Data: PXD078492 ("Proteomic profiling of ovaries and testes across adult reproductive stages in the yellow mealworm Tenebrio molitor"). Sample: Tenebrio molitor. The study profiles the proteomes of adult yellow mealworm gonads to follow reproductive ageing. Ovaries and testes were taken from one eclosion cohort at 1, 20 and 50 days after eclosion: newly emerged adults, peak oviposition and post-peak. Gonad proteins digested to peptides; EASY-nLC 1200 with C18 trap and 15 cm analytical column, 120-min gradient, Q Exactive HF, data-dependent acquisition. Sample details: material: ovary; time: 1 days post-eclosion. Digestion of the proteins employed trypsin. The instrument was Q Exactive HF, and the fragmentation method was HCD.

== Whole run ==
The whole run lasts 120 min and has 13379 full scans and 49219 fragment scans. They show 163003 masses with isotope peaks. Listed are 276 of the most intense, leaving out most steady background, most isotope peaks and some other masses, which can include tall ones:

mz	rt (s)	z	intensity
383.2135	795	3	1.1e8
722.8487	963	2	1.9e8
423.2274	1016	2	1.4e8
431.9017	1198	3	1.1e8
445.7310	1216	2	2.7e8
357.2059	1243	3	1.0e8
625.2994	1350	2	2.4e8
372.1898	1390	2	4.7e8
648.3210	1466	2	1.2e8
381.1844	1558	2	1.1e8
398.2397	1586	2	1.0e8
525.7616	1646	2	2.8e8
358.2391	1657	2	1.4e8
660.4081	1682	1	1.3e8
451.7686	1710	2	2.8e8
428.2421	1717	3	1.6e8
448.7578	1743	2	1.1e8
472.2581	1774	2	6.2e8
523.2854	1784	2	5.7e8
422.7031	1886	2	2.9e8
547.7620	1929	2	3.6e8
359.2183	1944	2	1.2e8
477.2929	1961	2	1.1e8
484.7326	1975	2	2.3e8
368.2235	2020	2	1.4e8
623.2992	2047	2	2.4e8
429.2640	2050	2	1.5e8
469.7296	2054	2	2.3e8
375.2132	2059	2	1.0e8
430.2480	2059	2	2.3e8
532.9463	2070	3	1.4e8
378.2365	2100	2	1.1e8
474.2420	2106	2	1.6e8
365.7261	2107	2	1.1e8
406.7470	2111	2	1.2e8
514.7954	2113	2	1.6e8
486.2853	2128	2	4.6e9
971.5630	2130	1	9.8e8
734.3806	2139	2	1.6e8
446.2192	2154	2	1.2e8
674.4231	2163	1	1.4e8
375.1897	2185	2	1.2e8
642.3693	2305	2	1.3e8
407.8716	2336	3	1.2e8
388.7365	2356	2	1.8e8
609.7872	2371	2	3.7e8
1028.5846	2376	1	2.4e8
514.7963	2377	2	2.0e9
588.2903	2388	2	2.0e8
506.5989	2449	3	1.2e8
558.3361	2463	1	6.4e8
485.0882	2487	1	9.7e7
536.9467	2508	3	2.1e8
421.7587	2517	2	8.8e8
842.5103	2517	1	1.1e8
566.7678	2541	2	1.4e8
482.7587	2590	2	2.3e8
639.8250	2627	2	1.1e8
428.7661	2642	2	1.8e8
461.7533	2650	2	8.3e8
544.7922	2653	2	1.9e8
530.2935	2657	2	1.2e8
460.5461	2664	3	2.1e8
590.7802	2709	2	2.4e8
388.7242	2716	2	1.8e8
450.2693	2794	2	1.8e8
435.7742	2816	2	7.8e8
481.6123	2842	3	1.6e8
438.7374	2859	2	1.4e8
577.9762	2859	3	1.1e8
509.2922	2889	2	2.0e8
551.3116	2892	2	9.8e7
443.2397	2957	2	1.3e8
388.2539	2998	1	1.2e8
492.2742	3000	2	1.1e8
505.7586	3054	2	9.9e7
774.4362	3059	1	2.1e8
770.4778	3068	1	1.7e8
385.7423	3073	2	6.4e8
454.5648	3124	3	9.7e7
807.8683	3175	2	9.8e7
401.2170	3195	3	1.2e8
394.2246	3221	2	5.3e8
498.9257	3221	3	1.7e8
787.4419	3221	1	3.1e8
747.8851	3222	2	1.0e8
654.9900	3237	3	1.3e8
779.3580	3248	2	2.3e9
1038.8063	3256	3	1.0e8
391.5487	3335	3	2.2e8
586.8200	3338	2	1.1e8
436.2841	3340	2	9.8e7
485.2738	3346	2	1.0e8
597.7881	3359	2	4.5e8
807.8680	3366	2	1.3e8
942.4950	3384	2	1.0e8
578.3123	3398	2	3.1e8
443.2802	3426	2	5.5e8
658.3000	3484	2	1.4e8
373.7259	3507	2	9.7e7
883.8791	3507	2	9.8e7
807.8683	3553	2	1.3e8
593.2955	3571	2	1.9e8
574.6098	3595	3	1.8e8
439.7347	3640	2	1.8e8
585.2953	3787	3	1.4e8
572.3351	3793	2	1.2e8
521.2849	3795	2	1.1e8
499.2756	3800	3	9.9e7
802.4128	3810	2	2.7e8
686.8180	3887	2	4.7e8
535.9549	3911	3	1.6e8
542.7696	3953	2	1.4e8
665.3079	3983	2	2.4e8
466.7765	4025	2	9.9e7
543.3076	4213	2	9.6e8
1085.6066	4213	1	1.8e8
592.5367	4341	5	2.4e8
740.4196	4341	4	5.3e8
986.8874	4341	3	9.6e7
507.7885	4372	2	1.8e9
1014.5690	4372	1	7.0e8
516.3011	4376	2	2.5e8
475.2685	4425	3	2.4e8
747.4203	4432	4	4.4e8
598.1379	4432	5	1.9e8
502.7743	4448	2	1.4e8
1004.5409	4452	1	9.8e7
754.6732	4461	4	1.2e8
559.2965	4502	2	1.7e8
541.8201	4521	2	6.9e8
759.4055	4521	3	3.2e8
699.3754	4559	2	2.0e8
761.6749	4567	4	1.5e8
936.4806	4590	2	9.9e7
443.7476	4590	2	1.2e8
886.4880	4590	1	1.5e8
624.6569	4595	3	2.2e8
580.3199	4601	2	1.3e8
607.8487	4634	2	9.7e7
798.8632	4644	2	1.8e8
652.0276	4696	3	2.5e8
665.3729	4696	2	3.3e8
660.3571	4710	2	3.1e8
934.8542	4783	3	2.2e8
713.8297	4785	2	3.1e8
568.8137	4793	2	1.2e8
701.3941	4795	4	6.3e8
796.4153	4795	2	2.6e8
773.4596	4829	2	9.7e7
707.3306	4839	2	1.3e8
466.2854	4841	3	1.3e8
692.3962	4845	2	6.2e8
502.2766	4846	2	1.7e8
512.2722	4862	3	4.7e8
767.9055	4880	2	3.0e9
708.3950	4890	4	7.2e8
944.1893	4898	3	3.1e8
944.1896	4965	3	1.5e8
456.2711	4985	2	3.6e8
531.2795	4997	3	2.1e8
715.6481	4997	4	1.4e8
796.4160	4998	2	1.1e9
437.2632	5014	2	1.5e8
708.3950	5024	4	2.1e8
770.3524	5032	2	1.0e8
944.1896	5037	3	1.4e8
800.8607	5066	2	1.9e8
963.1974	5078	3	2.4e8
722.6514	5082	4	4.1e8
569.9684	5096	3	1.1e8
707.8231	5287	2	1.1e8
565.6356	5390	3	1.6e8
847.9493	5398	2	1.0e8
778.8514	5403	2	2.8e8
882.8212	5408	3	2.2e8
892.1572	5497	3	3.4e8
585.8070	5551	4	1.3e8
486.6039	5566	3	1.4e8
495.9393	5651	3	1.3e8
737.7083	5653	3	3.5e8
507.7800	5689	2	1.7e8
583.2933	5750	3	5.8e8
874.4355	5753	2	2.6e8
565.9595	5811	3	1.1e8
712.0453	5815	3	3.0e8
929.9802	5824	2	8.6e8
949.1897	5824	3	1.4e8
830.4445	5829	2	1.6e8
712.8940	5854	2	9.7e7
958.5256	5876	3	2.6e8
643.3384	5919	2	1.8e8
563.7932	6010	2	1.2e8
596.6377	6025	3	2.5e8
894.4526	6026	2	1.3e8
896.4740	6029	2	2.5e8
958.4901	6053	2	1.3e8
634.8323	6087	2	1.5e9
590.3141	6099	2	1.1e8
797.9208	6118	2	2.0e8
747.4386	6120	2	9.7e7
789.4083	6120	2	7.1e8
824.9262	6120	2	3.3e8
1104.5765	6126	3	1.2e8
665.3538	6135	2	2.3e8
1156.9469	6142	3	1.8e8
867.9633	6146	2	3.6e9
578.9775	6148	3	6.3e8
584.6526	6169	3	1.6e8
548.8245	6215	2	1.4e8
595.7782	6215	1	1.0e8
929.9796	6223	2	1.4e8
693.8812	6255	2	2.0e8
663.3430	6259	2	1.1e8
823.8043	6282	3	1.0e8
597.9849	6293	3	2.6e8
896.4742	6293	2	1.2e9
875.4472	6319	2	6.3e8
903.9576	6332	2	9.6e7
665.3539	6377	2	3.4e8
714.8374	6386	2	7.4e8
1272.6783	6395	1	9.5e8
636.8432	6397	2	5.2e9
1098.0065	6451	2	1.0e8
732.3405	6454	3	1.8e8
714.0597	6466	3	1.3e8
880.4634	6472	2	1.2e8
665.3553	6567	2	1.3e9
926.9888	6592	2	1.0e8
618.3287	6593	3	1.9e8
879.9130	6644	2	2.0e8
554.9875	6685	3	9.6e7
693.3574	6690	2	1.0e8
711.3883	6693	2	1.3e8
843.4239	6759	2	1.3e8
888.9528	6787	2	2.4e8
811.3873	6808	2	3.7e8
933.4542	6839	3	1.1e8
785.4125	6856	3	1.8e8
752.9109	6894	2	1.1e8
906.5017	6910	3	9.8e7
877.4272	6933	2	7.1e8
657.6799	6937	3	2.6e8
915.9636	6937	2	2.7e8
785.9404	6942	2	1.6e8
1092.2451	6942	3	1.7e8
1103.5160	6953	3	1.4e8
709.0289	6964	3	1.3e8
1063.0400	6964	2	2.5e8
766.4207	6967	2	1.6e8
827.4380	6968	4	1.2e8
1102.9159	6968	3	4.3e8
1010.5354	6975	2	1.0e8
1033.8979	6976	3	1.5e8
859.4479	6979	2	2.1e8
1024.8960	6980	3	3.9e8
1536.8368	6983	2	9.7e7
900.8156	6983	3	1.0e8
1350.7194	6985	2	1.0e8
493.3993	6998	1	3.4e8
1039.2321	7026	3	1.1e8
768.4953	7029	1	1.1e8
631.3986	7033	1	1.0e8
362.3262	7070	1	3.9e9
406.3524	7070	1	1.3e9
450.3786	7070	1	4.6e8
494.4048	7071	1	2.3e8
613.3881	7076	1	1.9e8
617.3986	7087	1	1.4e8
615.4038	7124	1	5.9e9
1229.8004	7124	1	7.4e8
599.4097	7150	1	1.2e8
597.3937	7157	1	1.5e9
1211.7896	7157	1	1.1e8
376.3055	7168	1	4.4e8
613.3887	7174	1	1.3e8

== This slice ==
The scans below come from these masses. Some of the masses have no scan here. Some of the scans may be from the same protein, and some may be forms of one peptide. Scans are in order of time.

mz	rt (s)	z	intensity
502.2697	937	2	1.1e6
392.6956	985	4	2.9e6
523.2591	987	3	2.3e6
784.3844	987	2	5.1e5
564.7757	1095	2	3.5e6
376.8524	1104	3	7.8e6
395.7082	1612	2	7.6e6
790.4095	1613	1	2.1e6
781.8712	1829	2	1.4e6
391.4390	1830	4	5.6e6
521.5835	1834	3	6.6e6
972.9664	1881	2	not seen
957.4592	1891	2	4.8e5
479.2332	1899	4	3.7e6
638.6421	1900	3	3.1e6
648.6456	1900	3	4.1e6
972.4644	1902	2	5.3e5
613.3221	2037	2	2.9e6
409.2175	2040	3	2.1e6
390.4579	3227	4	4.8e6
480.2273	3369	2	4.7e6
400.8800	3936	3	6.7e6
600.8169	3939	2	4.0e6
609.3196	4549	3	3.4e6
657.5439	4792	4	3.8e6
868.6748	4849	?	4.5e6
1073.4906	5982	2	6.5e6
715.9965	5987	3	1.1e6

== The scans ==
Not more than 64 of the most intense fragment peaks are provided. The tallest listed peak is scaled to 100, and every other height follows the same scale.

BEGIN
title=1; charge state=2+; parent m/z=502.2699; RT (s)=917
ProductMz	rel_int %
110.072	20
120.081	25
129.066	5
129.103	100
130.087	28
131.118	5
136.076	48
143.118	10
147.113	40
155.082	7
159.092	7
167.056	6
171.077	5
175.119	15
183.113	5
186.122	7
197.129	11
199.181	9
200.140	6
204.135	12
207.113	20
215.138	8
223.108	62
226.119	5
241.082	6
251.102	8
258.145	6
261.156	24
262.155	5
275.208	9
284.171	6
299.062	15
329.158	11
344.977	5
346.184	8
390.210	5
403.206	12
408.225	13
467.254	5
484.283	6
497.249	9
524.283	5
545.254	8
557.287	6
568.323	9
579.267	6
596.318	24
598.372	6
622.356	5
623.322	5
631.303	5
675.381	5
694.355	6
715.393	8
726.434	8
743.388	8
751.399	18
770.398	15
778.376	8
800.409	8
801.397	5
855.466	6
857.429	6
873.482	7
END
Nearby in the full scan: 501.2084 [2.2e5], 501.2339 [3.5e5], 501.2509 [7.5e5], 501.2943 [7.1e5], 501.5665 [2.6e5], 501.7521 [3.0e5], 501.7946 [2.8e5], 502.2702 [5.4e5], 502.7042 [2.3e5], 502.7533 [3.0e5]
Fragment matches: 129.103: y1-18; 147.113: y1; 130.087: y1-17; 120.081: Imm-F; 261.156: y3; 596.318: b5; 408.225: y4; 204.135: y2; 329.158: b2; 568.323: a5; 497.249: b4; 800.409: b7; 715.393: a6; 743.388: b6; 857.429: b8; 675.381: y7
Best candidate: [+57.0215]-RDPAVFGGK [0.55] or RD[+57.0215]PAVFGGK [0.15] or something else [0.30]
Source protein: Tenecin 4 (G3XKR0), if the peptide is right

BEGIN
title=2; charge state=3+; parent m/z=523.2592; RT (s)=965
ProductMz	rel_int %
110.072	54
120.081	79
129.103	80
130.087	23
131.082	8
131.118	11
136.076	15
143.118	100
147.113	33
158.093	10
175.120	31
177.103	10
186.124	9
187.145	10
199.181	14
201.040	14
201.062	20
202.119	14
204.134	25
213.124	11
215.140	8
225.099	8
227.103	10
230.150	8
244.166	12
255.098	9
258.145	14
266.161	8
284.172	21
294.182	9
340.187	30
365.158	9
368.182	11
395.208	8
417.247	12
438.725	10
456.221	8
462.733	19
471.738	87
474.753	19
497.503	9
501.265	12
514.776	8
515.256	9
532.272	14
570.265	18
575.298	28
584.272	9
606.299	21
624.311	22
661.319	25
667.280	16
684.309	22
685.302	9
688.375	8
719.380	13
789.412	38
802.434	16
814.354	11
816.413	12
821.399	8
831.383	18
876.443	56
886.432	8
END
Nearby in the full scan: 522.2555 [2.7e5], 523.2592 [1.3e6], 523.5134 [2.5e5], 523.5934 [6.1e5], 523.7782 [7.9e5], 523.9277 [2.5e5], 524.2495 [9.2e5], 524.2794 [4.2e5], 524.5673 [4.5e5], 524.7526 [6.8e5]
Fragment matches: 129.103: y1-18; 120.081: Imm-F; 110.072: Imm-H; 147.113: y1; 130.087: y1-17; 684.309: y6; 624.311: b6; 606.299: b6-18; 284.172: y2; 570.265: y5; 831.383: y7; 667.280: y6-17; 719.380: b7-18; 814.354: y7-17; 456.221: y4; 266.161: y2-18
Best candidate: IQHSGTIFNNGDHK [0.99]
Source protein: a variant or close relative of Tenecin 4 (G3XKR0)

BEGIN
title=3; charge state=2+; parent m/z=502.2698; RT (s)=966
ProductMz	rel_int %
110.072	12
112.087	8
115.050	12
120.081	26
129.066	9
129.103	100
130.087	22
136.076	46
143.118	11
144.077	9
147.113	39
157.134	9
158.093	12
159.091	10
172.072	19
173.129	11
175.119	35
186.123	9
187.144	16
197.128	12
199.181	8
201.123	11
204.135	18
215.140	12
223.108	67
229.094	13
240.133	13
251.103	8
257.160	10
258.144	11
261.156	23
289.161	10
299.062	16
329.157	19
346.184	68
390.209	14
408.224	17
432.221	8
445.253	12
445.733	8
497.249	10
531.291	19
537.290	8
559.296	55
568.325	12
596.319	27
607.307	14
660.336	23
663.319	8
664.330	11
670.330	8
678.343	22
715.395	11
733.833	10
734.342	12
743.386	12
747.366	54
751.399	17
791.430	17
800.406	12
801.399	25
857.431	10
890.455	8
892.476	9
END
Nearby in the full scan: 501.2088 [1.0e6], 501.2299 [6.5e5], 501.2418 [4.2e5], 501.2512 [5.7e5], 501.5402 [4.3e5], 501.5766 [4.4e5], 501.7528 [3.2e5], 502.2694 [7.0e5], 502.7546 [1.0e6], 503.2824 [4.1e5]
Fragment matches: 129.103: y1-18; 147.113: y1; 596.319: b5; 120.081: Imm-F; 261.156: y3; 130.087: y1-17; 329.157: b2; 204.135: y2; 408.224: y4; 743.386: b6; 568.325: a5; 800.406: b7; 715.395: a6; 497.249: b4; 857.431: b8; 186.123: y2-18; 112.087: Imm-R-17
Best candidate: [+57.0215]-RDPAVFGGK [0.40] or RD[+57.0215]PAVFGGK [0.30] or something else [0.30]
Source protein: Tenecin 4 (G3XKR0), if the peptide is right

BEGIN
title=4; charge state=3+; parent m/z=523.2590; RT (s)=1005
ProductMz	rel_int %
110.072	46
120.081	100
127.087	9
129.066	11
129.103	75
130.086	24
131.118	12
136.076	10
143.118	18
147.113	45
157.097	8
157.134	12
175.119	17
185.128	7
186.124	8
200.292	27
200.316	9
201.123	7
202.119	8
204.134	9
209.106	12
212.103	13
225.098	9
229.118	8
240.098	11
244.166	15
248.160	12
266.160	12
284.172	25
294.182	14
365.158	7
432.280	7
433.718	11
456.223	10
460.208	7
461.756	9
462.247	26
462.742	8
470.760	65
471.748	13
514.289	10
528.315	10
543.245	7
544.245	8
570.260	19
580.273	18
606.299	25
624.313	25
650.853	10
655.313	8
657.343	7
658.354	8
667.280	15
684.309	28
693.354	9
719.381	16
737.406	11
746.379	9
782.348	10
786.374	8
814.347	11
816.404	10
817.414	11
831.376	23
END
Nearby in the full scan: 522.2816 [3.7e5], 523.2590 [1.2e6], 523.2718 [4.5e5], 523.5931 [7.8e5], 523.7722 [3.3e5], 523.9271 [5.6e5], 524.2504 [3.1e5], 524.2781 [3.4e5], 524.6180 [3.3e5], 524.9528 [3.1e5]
Same precursor as scan 2. The peaks in common include that scan's b6, y1, y2, y4, y5, y6 and y7.
Fragment matches: 120.081: Imm-F; 129.103: y1-18; 110.072: Imm-H; 147.113: y1; 684.309: y6; 624.313: b6; 284.172: y2; 606.299: b6-18; 130.086: y1-17; 831.376: y7; 570.260: y5; 719.381: b7-18; 667.280: y6-17; 266.160: y2-18; 737.406: b7; 814.347: y7-17; 456.223: y4; 225.098: int(HS)
Best candidate: IQHSGTIFNNGDHK [0.99]
Source protein: a variant or close relative of Tenecin 4 (G3XKR0)

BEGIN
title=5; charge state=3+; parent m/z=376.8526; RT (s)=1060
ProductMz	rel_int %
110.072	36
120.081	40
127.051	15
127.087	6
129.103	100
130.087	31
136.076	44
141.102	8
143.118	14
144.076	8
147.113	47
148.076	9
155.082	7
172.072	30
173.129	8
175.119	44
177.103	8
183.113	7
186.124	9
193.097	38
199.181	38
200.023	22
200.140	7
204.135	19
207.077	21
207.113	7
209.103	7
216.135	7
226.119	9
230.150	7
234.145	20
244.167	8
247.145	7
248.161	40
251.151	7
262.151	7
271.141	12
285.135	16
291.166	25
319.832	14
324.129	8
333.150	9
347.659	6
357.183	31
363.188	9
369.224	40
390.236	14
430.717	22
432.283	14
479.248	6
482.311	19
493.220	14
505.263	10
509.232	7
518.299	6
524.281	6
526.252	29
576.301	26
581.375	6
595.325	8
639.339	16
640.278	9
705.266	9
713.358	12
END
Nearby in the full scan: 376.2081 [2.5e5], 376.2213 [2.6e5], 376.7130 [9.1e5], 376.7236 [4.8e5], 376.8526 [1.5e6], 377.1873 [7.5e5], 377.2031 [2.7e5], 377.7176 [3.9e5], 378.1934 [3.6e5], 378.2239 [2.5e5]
Fragment matches: 129.103: y1-18; 147.113: y1; 120.081: Imm-F; 110.072: Imm-H; 357.183: y7^2+; 130.087: y1-17; 172.072: b2; 576.301: y6; 291.166: y3; 430.717: y8^2+; 204.135: y2; 319.832: y9^3+; 390.236: y4; 713.358: y7; 505.263: y5; 186.124: y2-18; 324.129: int(HAD); 144.076: a2; 479.248: y9^2+
Best candidate: NGPFHADVSGK [0.99]
Source protein: Tenecin 4 (G3XKR0)

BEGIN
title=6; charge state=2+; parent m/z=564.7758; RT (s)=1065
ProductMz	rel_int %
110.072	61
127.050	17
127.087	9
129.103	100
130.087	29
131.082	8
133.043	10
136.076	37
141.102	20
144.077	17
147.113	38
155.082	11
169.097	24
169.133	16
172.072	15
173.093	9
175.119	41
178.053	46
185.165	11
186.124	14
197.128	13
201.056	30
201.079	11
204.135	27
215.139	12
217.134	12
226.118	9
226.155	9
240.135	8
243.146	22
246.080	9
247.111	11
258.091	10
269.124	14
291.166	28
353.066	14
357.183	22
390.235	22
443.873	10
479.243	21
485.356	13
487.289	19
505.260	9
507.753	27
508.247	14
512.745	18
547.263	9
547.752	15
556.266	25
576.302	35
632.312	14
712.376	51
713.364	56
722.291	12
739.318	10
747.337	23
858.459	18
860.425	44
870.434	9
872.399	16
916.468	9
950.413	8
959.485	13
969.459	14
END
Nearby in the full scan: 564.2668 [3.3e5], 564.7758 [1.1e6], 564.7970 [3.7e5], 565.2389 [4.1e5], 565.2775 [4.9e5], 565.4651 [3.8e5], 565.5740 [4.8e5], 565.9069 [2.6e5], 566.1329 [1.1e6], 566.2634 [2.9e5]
The same neutral mass as scan 5, in a different charge state and at about the same time. The peaks in common include scan 5's y2, y3, y4, y5, y6, y7, y7^2+ and y9^2+.
Fragment matches: 129.103: y1-18; 110.072: Imm-H; 713.364: y7; 860.425: y8; 147.113: y1; 576.302: y6; 130.087: y1-17; 291.166: y3; 204.135: y2; 507.753: y10^2+; 556.266: precursor-17^2+; 357.183: y7^2+; 390.235: y4; 479.243: y9^2+; 144.077: a2; 172.072: b2; 186.124: y2-18; 269.124: b3; 722.291: b7-17; 739.318: b7; 505.260: y5
Best candidate: NGPFHADVSGK [0.99]
Source protein: Tenecin 4 (G3XKR0)

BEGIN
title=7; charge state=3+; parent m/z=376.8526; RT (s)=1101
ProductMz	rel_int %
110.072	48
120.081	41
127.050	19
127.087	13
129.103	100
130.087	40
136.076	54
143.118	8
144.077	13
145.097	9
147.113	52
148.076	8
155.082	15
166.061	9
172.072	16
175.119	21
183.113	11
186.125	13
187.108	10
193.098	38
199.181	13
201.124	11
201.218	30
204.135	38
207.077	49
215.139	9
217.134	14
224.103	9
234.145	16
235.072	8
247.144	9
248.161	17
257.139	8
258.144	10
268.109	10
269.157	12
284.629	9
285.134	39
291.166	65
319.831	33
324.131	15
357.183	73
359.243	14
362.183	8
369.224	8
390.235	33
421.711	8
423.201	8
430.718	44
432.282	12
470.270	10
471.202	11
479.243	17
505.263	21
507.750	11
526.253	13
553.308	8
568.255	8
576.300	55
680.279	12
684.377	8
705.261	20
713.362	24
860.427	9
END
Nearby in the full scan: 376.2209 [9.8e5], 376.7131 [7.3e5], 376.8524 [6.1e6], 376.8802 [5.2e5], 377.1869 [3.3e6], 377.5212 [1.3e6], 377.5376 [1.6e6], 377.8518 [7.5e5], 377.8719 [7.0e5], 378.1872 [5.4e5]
Same precursor as scan 5. Shared peaks include that scan's y4, y5, y6, y7, y7^2+, y8^2+, y9^2+ and y9^3+.
Fragment matches: 129.103: y1-18; 357.183: y7^2+; 291.166: y3; 576.300: y6; 147.113: y1; 110.072: Imm-H; 430.718: y8^2+; 120.081: Imm-F; 130.087: y1-17; 285.134: int(FH); 204.135: y2; 390.235: y4; 319.831: y9^3+; 713.362: y7; 505.263: y5; 479.243: y9^2+; 172.072: b2; 324.131: int(HAD); 155.082: int(GP); 127.087: int(GP-28); 144.077: a2; 186.125: y2-18; 471.202: int(FHAD); 507.750: y10^2+; 187.108: y2-17; 860.427: y8; 257.139: int(FH-28); 568.255: int(PFHAD); 421.711: y8-18^2+; 423.201: int(HADV)
Best candidate: NGPFHADVSGK [0.99]
Source protein: Tenecin 4 (G3XKR0)

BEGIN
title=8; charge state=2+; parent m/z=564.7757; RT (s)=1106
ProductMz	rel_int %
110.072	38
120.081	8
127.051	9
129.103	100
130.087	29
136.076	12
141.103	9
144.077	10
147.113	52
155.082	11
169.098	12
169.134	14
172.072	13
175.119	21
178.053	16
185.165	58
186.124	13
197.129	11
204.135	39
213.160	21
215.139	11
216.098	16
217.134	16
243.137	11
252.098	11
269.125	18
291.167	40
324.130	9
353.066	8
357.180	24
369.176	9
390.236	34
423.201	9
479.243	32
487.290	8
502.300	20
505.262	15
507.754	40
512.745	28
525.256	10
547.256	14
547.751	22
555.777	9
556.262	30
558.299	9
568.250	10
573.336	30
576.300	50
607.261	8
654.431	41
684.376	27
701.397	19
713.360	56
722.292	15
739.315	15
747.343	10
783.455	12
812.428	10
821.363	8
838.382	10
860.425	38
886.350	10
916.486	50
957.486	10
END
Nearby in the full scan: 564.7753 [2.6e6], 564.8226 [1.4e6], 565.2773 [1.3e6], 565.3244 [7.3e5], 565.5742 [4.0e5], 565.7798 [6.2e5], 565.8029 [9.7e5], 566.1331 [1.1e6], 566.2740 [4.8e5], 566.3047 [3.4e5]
The same precursor as scan 6. Recurring here: that scan's y4, y5, y6, y7, y7^2+, y8, y9^2+ and y10^2+.
Fragment matches: 129.103: y1-18; 713.360: y7; 147.113: y1; 576.300: y6; 507.754: y10^2+; 291.167: y3; 204.135: y2; 110.072: Imm-H; 860.425: y8; 390.236: y4; 479.243: y9^2+; 556.262: precursor-17^2+; 130.087: y1-17; 357.180: y7^2+; 269.125: b3; 739.315: b7; 722.292: b7-17; 505.262: y5; 172.072: b2; 186.124: y2-18; 252.098: b3-17; 155.082: int(GP); 957.486: y9; 568.250: int(PFHAD); 838.382: b8; 144.077: a2; 324.130: int(HAD); 423.201: int(HADV); 607.261: b6-17; 821.363: b8-17; 120.081: Imm-F
Best candidate: NGPFHADVSGK [0.99]
Source protein: Tenecin 4 (G3XKR0)

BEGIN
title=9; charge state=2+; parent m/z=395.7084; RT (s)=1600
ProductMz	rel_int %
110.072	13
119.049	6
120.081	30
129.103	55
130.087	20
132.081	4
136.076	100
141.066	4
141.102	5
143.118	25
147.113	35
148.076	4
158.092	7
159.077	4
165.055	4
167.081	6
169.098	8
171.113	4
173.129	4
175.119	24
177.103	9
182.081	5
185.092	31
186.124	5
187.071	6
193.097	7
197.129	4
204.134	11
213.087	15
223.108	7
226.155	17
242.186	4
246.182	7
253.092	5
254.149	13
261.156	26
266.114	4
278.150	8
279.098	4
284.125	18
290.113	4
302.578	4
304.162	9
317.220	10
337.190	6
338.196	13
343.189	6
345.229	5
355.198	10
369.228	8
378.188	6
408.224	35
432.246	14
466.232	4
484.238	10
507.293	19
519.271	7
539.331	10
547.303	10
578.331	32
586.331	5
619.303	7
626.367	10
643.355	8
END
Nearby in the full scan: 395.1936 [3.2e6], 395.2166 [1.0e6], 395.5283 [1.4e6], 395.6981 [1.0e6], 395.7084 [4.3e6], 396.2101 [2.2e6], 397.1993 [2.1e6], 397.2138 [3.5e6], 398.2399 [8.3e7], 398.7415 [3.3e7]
Fragment matches: 129.103: y1-18; 408.224: y4; 147.113: y1; 578.331: y6; 185.092: a2; 120.081: Imm-F; 261.156: y3; 130.087: y1-17; 507.293: y5; 284.125: b3; 213.087: b2; 338.196: y7^2+; 254.149: y5^2+; 204.134: y2; 186.124: y2-18; 266.114: b3-18
Best candidate: DPAVFGGK [0.99]
Source protein: Tenecin 4 (G3XKR0)

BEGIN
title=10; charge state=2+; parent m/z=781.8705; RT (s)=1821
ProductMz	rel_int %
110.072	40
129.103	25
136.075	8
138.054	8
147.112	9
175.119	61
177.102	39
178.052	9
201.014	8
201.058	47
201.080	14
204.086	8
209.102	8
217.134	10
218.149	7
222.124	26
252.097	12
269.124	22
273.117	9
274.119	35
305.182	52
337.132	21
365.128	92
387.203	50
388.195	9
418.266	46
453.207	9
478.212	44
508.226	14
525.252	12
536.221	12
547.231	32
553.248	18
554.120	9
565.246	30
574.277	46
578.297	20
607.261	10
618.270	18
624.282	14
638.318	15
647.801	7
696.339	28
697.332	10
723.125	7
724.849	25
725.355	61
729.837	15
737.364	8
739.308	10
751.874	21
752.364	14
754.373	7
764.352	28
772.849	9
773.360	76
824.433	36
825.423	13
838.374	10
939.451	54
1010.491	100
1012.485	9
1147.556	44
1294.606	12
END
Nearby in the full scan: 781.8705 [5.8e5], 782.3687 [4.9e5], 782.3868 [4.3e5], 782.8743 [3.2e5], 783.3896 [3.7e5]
Compared with scan 6, the neutral mass is about 434.19 Da heavier. The peaks in common include that scan's b3 and b7. Moved by the same mass: that scan's y2 to 638.318 (y5 here), y3 to 725.355 (y6 here), y4 to 824.433 (y7 here), y5 to 939.451 (y8 here), y6 to 1010.491 (y9 here).
Fragment matches: 1010.491: y9; 773.360: precursor-17^2+; 725.355: y6; 175.119: y1; 939.451: y8; 574.277: y10^2+; 1147.556: y10; 110.072: Imm-H; 824.433: y7; 696.339: y12^2+; 724.849: y13^2+; 269.124: b3; 553.248: b5; 638.318: y5; 624.282: b6; 536.221: b5-17; 525.252: a5; 1294.606: y11; 252.097: b3-17; 739.308: b7; 607.261: b6-17; 838.374: b8; 453.207: y3; 273.117: y2-17; 136.075: Imm-Y; 209.102: int(HA); 647.801: y11^2+
Best candidate: NGPFHADVSGKYDR [0.99]
Source protein: Tenecin 4 (G3XKR0)

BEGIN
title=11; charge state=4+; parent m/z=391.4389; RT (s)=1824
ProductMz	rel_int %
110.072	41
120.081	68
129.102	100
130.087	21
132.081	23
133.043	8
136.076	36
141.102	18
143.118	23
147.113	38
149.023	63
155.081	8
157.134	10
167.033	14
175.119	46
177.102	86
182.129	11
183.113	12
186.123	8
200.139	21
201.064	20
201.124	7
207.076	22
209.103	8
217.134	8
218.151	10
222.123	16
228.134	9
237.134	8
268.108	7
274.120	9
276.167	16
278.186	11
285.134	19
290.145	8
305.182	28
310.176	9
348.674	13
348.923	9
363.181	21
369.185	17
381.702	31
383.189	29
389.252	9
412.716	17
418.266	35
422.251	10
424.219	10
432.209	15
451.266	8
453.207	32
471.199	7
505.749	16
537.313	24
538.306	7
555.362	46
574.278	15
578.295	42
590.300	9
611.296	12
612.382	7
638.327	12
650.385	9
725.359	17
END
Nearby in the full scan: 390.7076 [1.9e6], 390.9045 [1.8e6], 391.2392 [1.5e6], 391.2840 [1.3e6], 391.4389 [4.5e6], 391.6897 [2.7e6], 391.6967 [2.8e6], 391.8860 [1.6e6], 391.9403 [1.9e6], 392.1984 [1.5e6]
The same neutral mass as scan 10, in a different charge state and at about the same time. Shared peaks include scan 10's y1, y3, y5, y6 and y10^2+.
Fragment matches: 120.081: Imm-F; 175.119: y1; 110.072: Imm-H; 136.076: Imm-Y; 453.207: y3; 383.189: y10^3+; 363.181: y6^2+; 725.359: y6; 412.716: y7^2+; 505.749: y9^2+; 574.278: y10^2+; 432.209: y11^3+; 348.674: y12^4+; 638.327: y5; 348.923: y12^4+ isotope; 290.145: y2; 471.199: int(FHAD)
Best candidate: NGPFHADVSGKYDR [0.99]
Source protein: Tenecin 4 (G3XKR0)

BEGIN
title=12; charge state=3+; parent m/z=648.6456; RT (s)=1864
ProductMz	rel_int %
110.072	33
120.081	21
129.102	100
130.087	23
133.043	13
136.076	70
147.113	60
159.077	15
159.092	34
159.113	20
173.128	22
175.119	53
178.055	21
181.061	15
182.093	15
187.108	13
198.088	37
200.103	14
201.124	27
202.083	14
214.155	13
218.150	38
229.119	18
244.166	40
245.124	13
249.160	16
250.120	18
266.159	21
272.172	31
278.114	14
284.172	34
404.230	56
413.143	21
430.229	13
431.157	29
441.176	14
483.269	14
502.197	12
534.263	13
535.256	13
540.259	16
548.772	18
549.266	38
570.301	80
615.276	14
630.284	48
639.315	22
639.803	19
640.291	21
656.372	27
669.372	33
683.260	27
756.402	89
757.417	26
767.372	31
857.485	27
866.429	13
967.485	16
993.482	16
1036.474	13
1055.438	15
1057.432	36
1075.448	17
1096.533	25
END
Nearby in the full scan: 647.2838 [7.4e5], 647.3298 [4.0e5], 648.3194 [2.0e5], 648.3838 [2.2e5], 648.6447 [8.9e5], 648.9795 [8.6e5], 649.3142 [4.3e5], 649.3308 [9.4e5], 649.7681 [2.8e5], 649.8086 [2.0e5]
Fragment matches: 129.102: y1-18; 756.402: y7; 570.301: y5; 136.076: Imm-Y; 147.113: y1; 1057.432: b10-18; 284.172: y2; 669.372: y6; 110.072: Imm-H; 201.124: a2; 130.087: y1-17; 229.119: b2; 1075.448: b10; 483.269: y4
Best candidate: LDYNHNSGSSLSVSAQHK [0.90]
Source protein: Tenecin 4 (G3XKR0)

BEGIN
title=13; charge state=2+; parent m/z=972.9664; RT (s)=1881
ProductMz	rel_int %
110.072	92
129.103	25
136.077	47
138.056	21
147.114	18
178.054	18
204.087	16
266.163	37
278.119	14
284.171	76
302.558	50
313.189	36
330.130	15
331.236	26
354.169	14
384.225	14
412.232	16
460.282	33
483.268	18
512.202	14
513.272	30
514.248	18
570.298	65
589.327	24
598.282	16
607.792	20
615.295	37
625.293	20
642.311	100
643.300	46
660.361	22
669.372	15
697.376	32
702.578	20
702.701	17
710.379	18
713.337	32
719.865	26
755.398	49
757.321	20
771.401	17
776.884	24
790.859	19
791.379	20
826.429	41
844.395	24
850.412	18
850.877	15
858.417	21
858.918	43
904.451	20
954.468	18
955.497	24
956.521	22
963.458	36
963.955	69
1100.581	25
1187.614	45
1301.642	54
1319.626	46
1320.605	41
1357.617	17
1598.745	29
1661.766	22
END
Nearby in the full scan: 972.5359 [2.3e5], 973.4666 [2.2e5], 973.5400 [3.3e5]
Fragment matches: 642.311: y13-18^2+; 110.072: Imm-H; 284.171: y2; 963.955: precursor-17^2+; 570.298: y5; 1301.642: y13; 136.077: Imm-Y; 1187.614: y12; 858.918: y16^2+ isotope; 266.163: y2-18; 963.458: precursor-18^2+; 513.272: y10-18^2+; 719.865: y14^2+; 129.103: y1-18; 1100.581: y11; 776.884: y15^2+; 956.521: y9; 858.417: y16^2+; 757.321: b6; 483.268: y4; 147.114: y1; 1357.617: b13-17; 412.232: y3; 669.372: y6
Best candidate: LDYNHNSGSSLSVSAQHK at M+1 [0.99]
Source protein: Tenecin 4 (G3XKR0)

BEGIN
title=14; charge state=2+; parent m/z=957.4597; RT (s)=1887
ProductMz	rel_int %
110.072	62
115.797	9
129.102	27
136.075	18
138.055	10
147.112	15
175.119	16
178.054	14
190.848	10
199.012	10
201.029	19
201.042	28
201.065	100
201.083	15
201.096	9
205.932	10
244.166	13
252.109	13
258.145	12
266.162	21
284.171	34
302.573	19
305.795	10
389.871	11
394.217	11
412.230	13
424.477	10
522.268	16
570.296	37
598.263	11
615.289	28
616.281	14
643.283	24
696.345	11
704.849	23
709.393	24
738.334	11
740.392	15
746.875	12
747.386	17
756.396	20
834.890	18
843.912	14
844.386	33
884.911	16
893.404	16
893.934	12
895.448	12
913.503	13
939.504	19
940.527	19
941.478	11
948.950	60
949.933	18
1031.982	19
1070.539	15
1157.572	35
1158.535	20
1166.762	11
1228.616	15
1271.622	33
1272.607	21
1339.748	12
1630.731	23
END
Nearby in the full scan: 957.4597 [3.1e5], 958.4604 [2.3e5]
Fragment matches: 110.072: Imm-H; 948.950: precursor-17^2+; 570.296: y5; 1157.572: y12; 284.171: y2; 1271.622: y13; 615.289: a5; 129.102: y1-18; 643.283: b5; 704.849: y14^2+; 1630.731: b16; 266.162: y2-18; 756.396: y7; 136.075: Imm-Y; 834.890: y16-17^2+; 147.112: y1; 1070.539: y11; 412.230: y3; 258.145: int(SGL); 696.345: y14-17^2+; 394.217: y3-18
Best candidate: LDYNHNSGSGLSVSAQHK [0.99]
Source protein: a variant or close relative of Tenecin 4 (G3XKR0)

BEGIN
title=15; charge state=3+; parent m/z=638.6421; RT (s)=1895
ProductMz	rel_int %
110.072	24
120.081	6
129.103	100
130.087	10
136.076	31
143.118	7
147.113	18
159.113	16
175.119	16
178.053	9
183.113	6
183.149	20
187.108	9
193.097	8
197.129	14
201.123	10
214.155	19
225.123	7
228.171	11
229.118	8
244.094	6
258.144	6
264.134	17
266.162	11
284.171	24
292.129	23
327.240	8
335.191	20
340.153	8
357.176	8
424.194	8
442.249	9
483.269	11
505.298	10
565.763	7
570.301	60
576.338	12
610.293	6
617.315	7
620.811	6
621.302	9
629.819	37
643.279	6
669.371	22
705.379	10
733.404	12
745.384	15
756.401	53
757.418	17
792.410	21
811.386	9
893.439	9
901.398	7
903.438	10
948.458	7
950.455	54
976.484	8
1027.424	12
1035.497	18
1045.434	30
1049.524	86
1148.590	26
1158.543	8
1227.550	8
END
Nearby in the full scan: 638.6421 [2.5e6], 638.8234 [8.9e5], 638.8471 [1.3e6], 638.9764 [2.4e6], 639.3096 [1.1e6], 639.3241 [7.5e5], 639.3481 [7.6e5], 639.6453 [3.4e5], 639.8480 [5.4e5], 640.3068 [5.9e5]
The same neutral mass as scan 14, at another charge and at about the same time. The peaks in common include that scan's b5, y1, y2, y5 and y7.
Fragment matches: 129.103: y1-18; 570.301: y5; 756.401: y7; 136.076: Imm-Y; 1045.434: b10; 284.171: y2; 110.072: Imm-H; 669.371: y6; 335.191: y6^2+; 147.113: y1; 1027.424: b10-18; 483.269: y4; 266.162: y2-18; 201.123: a2; 130.087: y1-17; 229.118: b2; 424.194: int(SAQH); 1227.550: b12-18; 643.279: b5; 258.144: int(SGL)
Best candidate: LDYNHNSGSGLSVSAQHK [0.99]
Source protein: a variant or close relative of Tenecin 4 (G3XKR0)

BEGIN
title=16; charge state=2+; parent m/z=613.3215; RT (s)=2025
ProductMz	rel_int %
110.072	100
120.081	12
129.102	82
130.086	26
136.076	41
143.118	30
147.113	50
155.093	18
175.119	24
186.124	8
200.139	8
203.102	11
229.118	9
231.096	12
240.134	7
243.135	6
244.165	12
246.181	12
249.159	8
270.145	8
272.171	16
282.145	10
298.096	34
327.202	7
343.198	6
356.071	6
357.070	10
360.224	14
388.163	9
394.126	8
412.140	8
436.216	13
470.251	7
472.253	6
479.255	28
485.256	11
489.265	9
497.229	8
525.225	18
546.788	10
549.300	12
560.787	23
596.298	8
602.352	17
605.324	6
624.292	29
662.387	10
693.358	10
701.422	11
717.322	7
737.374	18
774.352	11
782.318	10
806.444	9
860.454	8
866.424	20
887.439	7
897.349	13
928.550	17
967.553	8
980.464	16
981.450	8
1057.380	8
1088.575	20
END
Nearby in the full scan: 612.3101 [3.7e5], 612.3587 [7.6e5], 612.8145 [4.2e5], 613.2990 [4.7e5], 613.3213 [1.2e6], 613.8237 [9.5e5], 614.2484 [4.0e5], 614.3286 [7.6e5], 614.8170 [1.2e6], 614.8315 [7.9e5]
Fragment matches: 110.072: Imm-H; 129.102: y1-18; 147.113: y1; 298.096: b2; 624.292: b5; 130.086: y1-17; 1088.575: y9; 866.424: b7; 737.374: b6; 525.225: b4; 602.352: y5; 928.550: y8; 980.464: b8; 360.224: y3; 246.181: y2; 701.422: y6; 489.265: y4; 388.163: int(C[+57.0215]NI); 412.140: b3; 596.298: a5; 394.126: b3-18; 497.229: a4; 327.202: int(NIV); 343.198: y3-17; 243.135: int(LE)
Best candidate: HC[+57.0215]NIVLENVK [0.99]
Source protein: Probable small nuclear ribonucleoprotein Sm D2 (GEV33_011945, A0A8J6LFJ1)

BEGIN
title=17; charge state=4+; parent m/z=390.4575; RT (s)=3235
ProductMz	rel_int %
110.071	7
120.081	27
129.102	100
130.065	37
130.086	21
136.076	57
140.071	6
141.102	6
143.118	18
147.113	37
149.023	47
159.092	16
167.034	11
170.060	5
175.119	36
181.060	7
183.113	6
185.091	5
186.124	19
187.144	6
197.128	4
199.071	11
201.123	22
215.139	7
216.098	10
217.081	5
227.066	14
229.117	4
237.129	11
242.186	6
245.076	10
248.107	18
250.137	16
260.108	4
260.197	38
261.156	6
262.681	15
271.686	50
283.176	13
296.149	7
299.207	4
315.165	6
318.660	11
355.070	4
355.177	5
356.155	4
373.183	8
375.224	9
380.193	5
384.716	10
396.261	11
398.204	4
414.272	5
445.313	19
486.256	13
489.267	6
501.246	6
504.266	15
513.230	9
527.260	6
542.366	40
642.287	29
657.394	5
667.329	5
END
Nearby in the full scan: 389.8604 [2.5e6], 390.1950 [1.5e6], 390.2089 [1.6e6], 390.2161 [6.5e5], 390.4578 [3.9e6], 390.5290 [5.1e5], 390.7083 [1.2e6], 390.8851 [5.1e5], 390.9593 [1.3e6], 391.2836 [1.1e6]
Fragment matches: 129.102: y1-18; 271.686: y5^2+; 542.366: y5; 260.197: y2; 147.113: y1; 642.287: b5-18; 130.086: y1-17; 445.313: y4; 159.092: Imm-W; 283.176: int(PGK); 396.261: int(PGKL); 384.716: y7-18^2+; 527.260: b4-18; 242.186: y2-18; 657.394: y6; 299.207: int(GKL); 398.204: int(DPGK)
Best candidate: ETKWDIEDPGKLK [0.90]
Source protein: Tenecin 4 (G3XKR0)

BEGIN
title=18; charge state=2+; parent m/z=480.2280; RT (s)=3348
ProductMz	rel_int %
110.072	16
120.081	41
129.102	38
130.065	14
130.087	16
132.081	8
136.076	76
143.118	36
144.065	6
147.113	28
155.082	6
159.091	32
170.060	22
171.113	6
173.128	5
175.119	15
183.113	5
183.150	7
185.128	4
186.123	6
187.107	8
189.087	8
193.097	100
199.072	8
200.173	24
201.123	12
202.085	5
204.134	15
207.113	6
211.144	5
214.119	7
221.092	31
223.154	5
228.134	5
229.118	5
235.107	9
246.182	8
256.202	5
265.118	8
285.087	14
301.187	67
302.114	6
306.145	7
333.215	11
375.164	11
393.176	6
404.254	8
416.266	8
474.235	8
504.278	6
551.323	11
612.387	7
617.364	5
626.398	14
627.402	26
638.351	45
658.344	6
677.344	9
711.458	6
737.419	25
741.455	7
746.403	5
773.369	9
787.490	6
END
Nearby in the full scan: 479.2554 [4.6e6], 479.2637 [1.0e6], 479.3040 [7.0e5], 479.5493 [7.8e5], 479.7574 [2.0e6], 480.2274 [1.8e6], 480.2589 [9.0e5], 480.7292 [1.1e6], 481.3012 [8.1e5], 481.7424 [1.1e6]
Fragment matches: 301.187: y3; 129.102: y1-18; 159.091: Imm-W; 147.113: y1; 130.087: y1-17; 204.134: y2; 773.369: y7; 187.107: y2-17; 186.123: y2-18; 658.344: y6; 302.114: b2
Best candidate: WDIEDPGK [0.99]
Source protein: Tenecin 4 (G3XKR0)

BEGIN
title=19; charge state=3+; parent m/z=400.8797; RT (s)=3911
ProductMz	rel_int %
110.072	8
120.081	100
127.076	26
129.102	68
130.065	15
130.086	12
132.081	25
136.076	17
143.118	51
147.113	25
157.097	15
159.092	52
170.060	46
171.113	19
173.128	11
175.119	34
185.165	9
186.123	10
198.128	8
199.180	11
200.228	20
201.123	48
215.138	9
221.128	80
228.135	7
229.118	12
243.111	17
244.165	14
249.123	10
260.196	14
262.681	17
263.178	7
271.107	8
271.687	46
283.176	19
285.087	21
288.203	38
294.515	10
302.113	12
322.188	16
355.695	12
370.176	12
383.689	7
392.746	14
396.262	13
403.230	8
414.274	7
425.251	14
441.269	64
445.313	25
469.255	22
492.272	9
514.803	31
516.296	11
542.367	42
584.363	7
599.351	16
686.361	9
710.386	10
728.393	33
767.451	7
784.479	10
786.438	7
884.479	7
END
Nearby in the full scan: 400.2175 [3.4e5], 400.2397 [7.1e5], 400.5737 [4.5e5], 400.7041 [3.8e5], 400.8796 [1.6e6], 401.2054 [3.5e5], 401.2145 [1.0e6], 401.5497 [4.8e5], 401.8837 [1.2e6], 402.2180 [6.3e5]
Against scan 18, the neutral mass is about 241.18 Da heavier. Shared peaks include scan 18's b2 and y1. Shifted by that mass: that scan's y2 to 445.313 (y4 here), y3 to 542.367 (y5 here).
Fragment matches: 129.102: y1-18; 159.092: Imm-W; 271.687: y5^2+; 542.367: y5; 147.113: y1; 445.313: y4; 260.196: y2; 130.086: y1-17; 302.113: b2; 786.438: y7
Best candidate: WDIEDPGKLK [0.99]
Source protein: Tenecin 4 (G3XKR0)

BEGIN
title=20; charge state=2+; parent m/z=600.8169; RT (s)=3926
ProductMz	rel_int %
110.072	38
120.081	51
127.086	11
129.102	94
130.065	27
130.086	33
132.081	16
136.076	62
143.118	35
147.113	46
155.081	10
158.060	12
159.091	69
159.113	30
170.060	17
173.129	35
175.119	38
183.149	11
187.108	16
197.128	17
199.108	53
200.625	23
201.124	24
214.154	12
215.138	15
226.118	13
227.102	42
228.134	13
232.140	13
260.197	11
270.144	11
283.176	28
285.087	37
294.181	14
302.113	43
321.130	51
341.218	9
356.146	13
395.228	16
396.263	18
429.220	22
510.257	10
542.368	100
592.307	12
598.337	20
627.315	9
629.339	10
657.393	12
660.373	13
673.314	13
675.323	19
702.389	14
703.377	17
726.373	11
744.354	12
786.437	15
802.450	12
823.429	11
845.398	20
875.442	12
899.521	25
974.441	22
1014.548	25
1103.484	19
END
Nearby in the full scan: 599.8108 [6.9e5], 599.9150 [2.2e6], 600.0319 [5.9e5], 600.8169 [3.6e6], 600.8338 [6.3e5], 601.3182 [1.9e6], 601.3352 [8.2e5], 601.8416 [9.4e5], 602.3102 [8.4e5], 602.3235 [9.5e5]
Same neutral mass as scan 19, at another charge and at about the same time. Recurring here: scan 19's b2, y1, y2, y5 and y7.
Fragment matches: 542.368: y5; 129.102: y1-18; 159.091: Imm-W; 147.113: y1; 302.113: b2; 130.086: y1-17; 283.176: int(PGK); 1014.548: y9; 899.521: y8; 396.263: int(PGKL); 786.437: y7; 657.393: y6; 592.307: precursor-17^2+; 260.197: y2
Best candidate: WDIEDPGKLK [0.99]
Source protein: Tenecin 4 (G3XKR0)

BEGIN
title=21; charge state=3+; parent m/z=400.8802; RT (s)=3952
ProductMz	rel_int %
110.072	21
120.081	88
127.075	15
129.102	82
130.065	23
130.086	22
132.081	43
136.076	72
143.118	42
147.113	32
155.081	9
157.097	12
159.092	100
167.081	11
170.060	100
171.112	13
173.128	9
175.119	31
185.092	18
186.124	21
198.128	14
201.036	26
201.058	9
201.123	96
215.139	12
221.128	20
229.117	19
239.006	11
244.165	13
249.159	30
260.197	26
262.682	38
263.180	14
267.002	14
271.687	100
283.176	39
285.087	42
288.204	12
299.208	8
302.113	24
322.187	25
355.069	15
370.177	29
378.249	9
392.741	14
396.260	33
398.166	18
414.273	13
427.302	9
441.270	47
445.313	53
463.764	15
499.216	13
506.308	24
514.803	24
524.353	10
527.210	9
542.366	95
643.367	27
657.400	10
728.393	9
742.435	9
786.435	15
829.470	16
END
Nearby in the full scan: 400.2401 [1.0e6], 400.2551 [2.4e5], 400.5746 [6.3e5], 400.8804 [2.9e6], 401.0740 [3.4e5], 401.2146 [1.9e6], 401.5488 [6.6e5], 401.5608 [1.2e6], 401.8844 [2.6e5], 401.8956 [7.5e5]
The same neutral mass as scan 20, in a different charge state and at about the same time. Shared peaks include scan 20's b2, y1, y2, y5 and y7.
Fragment matches: 159.092: Imm-W; 271.687: y5^2+; 542.366: y5; 129.102: y1-18; 445.313: y4; 283.176: int(PGK); 396.260: int(PGKL); 147.113: y1; 260.197: y2; 302.113: b2; 130.086: y1-17; 786.435: y7; 427.302: y4-18; 299.208: int(GKL)
Best candidate: WDIEDPGKLK [0.99]
Source protein: Tenecin 4 (G3XKR0)

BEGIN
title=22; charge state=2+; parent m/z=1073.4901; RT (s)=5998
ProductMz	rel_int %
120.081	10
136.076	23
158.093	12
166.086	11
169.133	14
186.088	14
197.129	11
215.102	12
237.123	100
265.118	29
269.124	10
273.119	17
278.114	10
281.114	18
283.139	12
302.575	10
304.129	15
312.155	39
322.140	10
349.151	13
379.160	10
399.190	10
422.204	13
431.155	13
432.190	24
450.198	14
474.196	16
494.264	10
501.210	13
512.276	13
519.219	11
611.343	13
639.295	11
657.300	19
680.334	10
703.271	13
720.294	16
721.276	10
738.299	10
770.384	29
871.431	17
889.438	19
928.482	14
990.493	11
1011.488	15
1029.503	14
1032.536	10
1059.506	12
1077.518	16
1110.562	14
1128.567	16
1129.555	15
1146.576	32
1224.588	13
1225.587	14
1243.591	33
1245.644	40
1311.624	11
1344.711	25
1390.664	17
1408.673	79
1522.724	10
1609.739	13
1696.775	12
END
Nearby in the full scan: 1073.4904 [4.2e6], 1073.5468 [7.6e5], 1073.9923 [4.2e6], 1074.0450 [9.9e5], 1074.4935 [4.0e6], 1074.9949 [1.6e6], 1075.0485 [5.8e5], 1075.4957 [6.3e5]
Fragment matches: 237.123: a2; 1408.673: y13; 265.118: b2; 432.190: b5-18; 136.076: Imm-Y; 889.438: y8; 657.300: int(PSFSTH); 281.114: y2; 1390.664: y13-18; 273.119: int(GGAS); 871.431: y8-18; 720.294: b8-18; 1077.518: y10; 304.129: b3-18; 450.198: b5; 1225.587: y11 isotope; 186.088: int(GGA); 422.204: a5; 349.151: int(YGGA); 1224.588: y11; 1609.739: y15; 1059.506: y10-18; 1696.775: y16; 215.102: int(VD); 1311.624: y12; 519.219: b6-18; 166.086: y1; 990.493: y9; 639.295: y6; 1522.724: y14; 721.276: b8-17; 322.140: b3; 120.081: Imm-F; 379.160: b4; 278.114: int(YGG); 738.299: b8
Best candidate: TYGGASSNPSFSTHLTGTVDF [0.99]
Source protein: Tenecin 4 (G3XKR0)

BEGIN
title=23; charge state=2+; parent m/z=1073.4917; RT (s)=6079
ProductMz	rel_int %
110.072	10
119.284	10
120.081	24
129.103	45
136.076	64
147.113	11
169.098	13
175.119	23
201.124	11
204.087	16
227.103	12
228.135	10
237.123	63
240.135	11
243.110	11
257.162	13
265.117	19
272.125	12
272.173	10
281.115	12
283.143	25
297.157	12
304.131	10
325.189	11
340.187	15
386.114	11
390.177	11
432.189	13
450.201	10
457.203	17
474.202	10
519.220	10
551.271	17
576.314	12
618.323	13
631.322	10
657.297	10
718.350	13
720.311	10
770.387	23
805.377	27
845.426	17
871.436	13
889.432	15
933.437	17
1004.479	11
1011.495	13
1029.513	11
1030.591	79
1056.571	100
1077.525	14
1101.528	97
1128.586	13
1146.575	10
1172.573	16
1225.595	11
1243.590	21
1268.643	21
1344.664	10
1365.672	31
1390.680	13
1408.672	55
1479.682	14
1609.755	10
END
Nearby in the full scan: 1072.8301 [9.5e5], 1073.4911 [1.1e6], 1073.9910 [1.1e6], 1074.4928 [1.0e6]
The same precursor as scan 22. Recurring here: scan 22's b2, b5, y2, y8, y10, y13 and y15.
Fragment matches: 136.076: Imm-Y; 237.123: a2; 1408.672: y13; 805.377: y15^2+; 120.081: Imm-F; 265.117: b2; 933.437: b19^2+; 889.432: y8; 1077.525: y10; 432.189: b5-18; 871.436: y8-18; 1390.680: y13-18; 281.115: y2; 657.297: int(PSFSTH); 110.072: Imm-H; 450.201: b5; 1609.755: y15; 304.131: b3-18; 519.220: b6-18
Best candidate: TYGGASSNPSFSTHLTGTVDF [0.90]
Source protein: Tenecin 4 (G3XKR0)

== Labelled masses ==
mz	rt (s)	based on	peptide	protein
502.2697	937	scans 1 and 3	[+57.0215]-RDPAVFGGK (uncertain)	Tenecin 4 (G3XKR0), if the peptide is right
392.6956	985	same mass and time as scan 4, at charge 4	IQHSGTIFNNGDHK	a variant or close relative of Tenecin 4 (G3XKR0)
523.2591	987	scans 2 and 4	IQHSGTIFNNGDHK	a variant or close relative of Tenecin 4 (G3XKR0)
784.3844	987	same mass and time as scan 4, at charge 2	IQHSGTIFNNGDHK	a variant or close relative of Tenecin 4 (G3XKR0)
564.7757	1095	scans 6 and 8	NGPFHADVSGK	Tenecin 4 (G3XKR0)
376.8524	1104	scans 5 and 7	NGPFHADVSGK	Tenecin 4 (G3XKR0)
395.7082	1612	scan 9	DPAVFGGK	Tenecin 4 (G3XKR0)
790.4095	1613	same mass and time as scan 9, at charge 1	DPAVFGGK	Tenecin 4 (G3XKR0)
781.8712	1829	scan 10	NGPFHADVSGKYDR	Tenecin 4 (G3XKR0)
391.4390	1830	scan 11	NGPFHADVSGKYDR	Tenecin 4 (G3XKR0)
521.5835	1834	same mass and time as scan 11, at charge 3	NGPFHADVSGKYDR	Tenecin 4 (G3XKR0)
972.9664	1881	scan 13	LDYNHNSGSSLSVSAQHK at M+1	Tenecin 4 (G3XKR0)
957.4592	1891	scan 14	LDYNHNSGSGLSVSAQHK	a variant or close relative of Tenecin 4 (G3XKR0)
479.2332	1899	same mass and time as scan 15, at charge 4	LDYNHNSGSGLSVSAQHK	a variant or close relative of Tenecin 4 (G3XKR0)
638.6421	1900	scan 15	LDYNHNSGSGLSVSAQHK	a variant or close relative of Tenecin 4 (G3XKR0)
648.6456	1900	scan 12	LDYNHNSGSSLSVSAQHK	Tenecin 4 (G3XKR0)
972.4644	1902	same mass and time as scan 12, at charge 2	LDYNHNSGSSLSVSAQHK	Tenecin 4 (G3XKR0)
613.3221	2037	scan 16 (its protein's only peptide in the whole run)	HC[+57.0215]NIVLENVK	Probable small nuclear ribonucleoprotein Sm D2 (A0A8J6LFJ1) (rests on one peptide)
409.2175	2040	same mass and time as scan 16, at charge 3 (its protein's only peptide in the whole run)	HC[+57.0215]NIVLENVK	Probable small nuclear ribonucleoprotein Sm D2 (A0A8J6LFJ1) (rests on one peptide)
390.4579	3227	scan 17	ETKWDIEDPGKLK	Tenecin 4 (G3XKR0)
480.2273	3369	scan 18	WDIEDPGK	Tenecin 4 (G3XKR0)
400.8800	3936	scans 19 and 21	WDIEDPGKLK	Tenecin 4 (G3XKR0)
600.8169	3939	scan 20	WDIEDPGKLK	Tenecin 4 (G3XKR0)
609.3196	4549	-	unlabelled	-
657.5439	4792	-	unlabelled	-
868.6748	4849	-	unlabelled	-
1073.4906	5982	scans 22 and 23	TYGGASSNPSFSTHLTGTVDF	Tenecin 4 (G3XKR0)
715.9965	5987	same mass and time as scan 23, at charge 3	TYGGASSNPSFSTHLTGTVDF	Tenecin 4 (G3XKR0)

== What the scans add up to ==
- Scans 2, 4, 5, 6, 7, 8, 9, 10, 11, 12, 13, 14, 15, 17, 18, 19, 20, 21, 22 and 23: 10 peptides of Tenecin 4 (G3XKR0) or of its close relatives. Scans 1 and 3 may belong here too.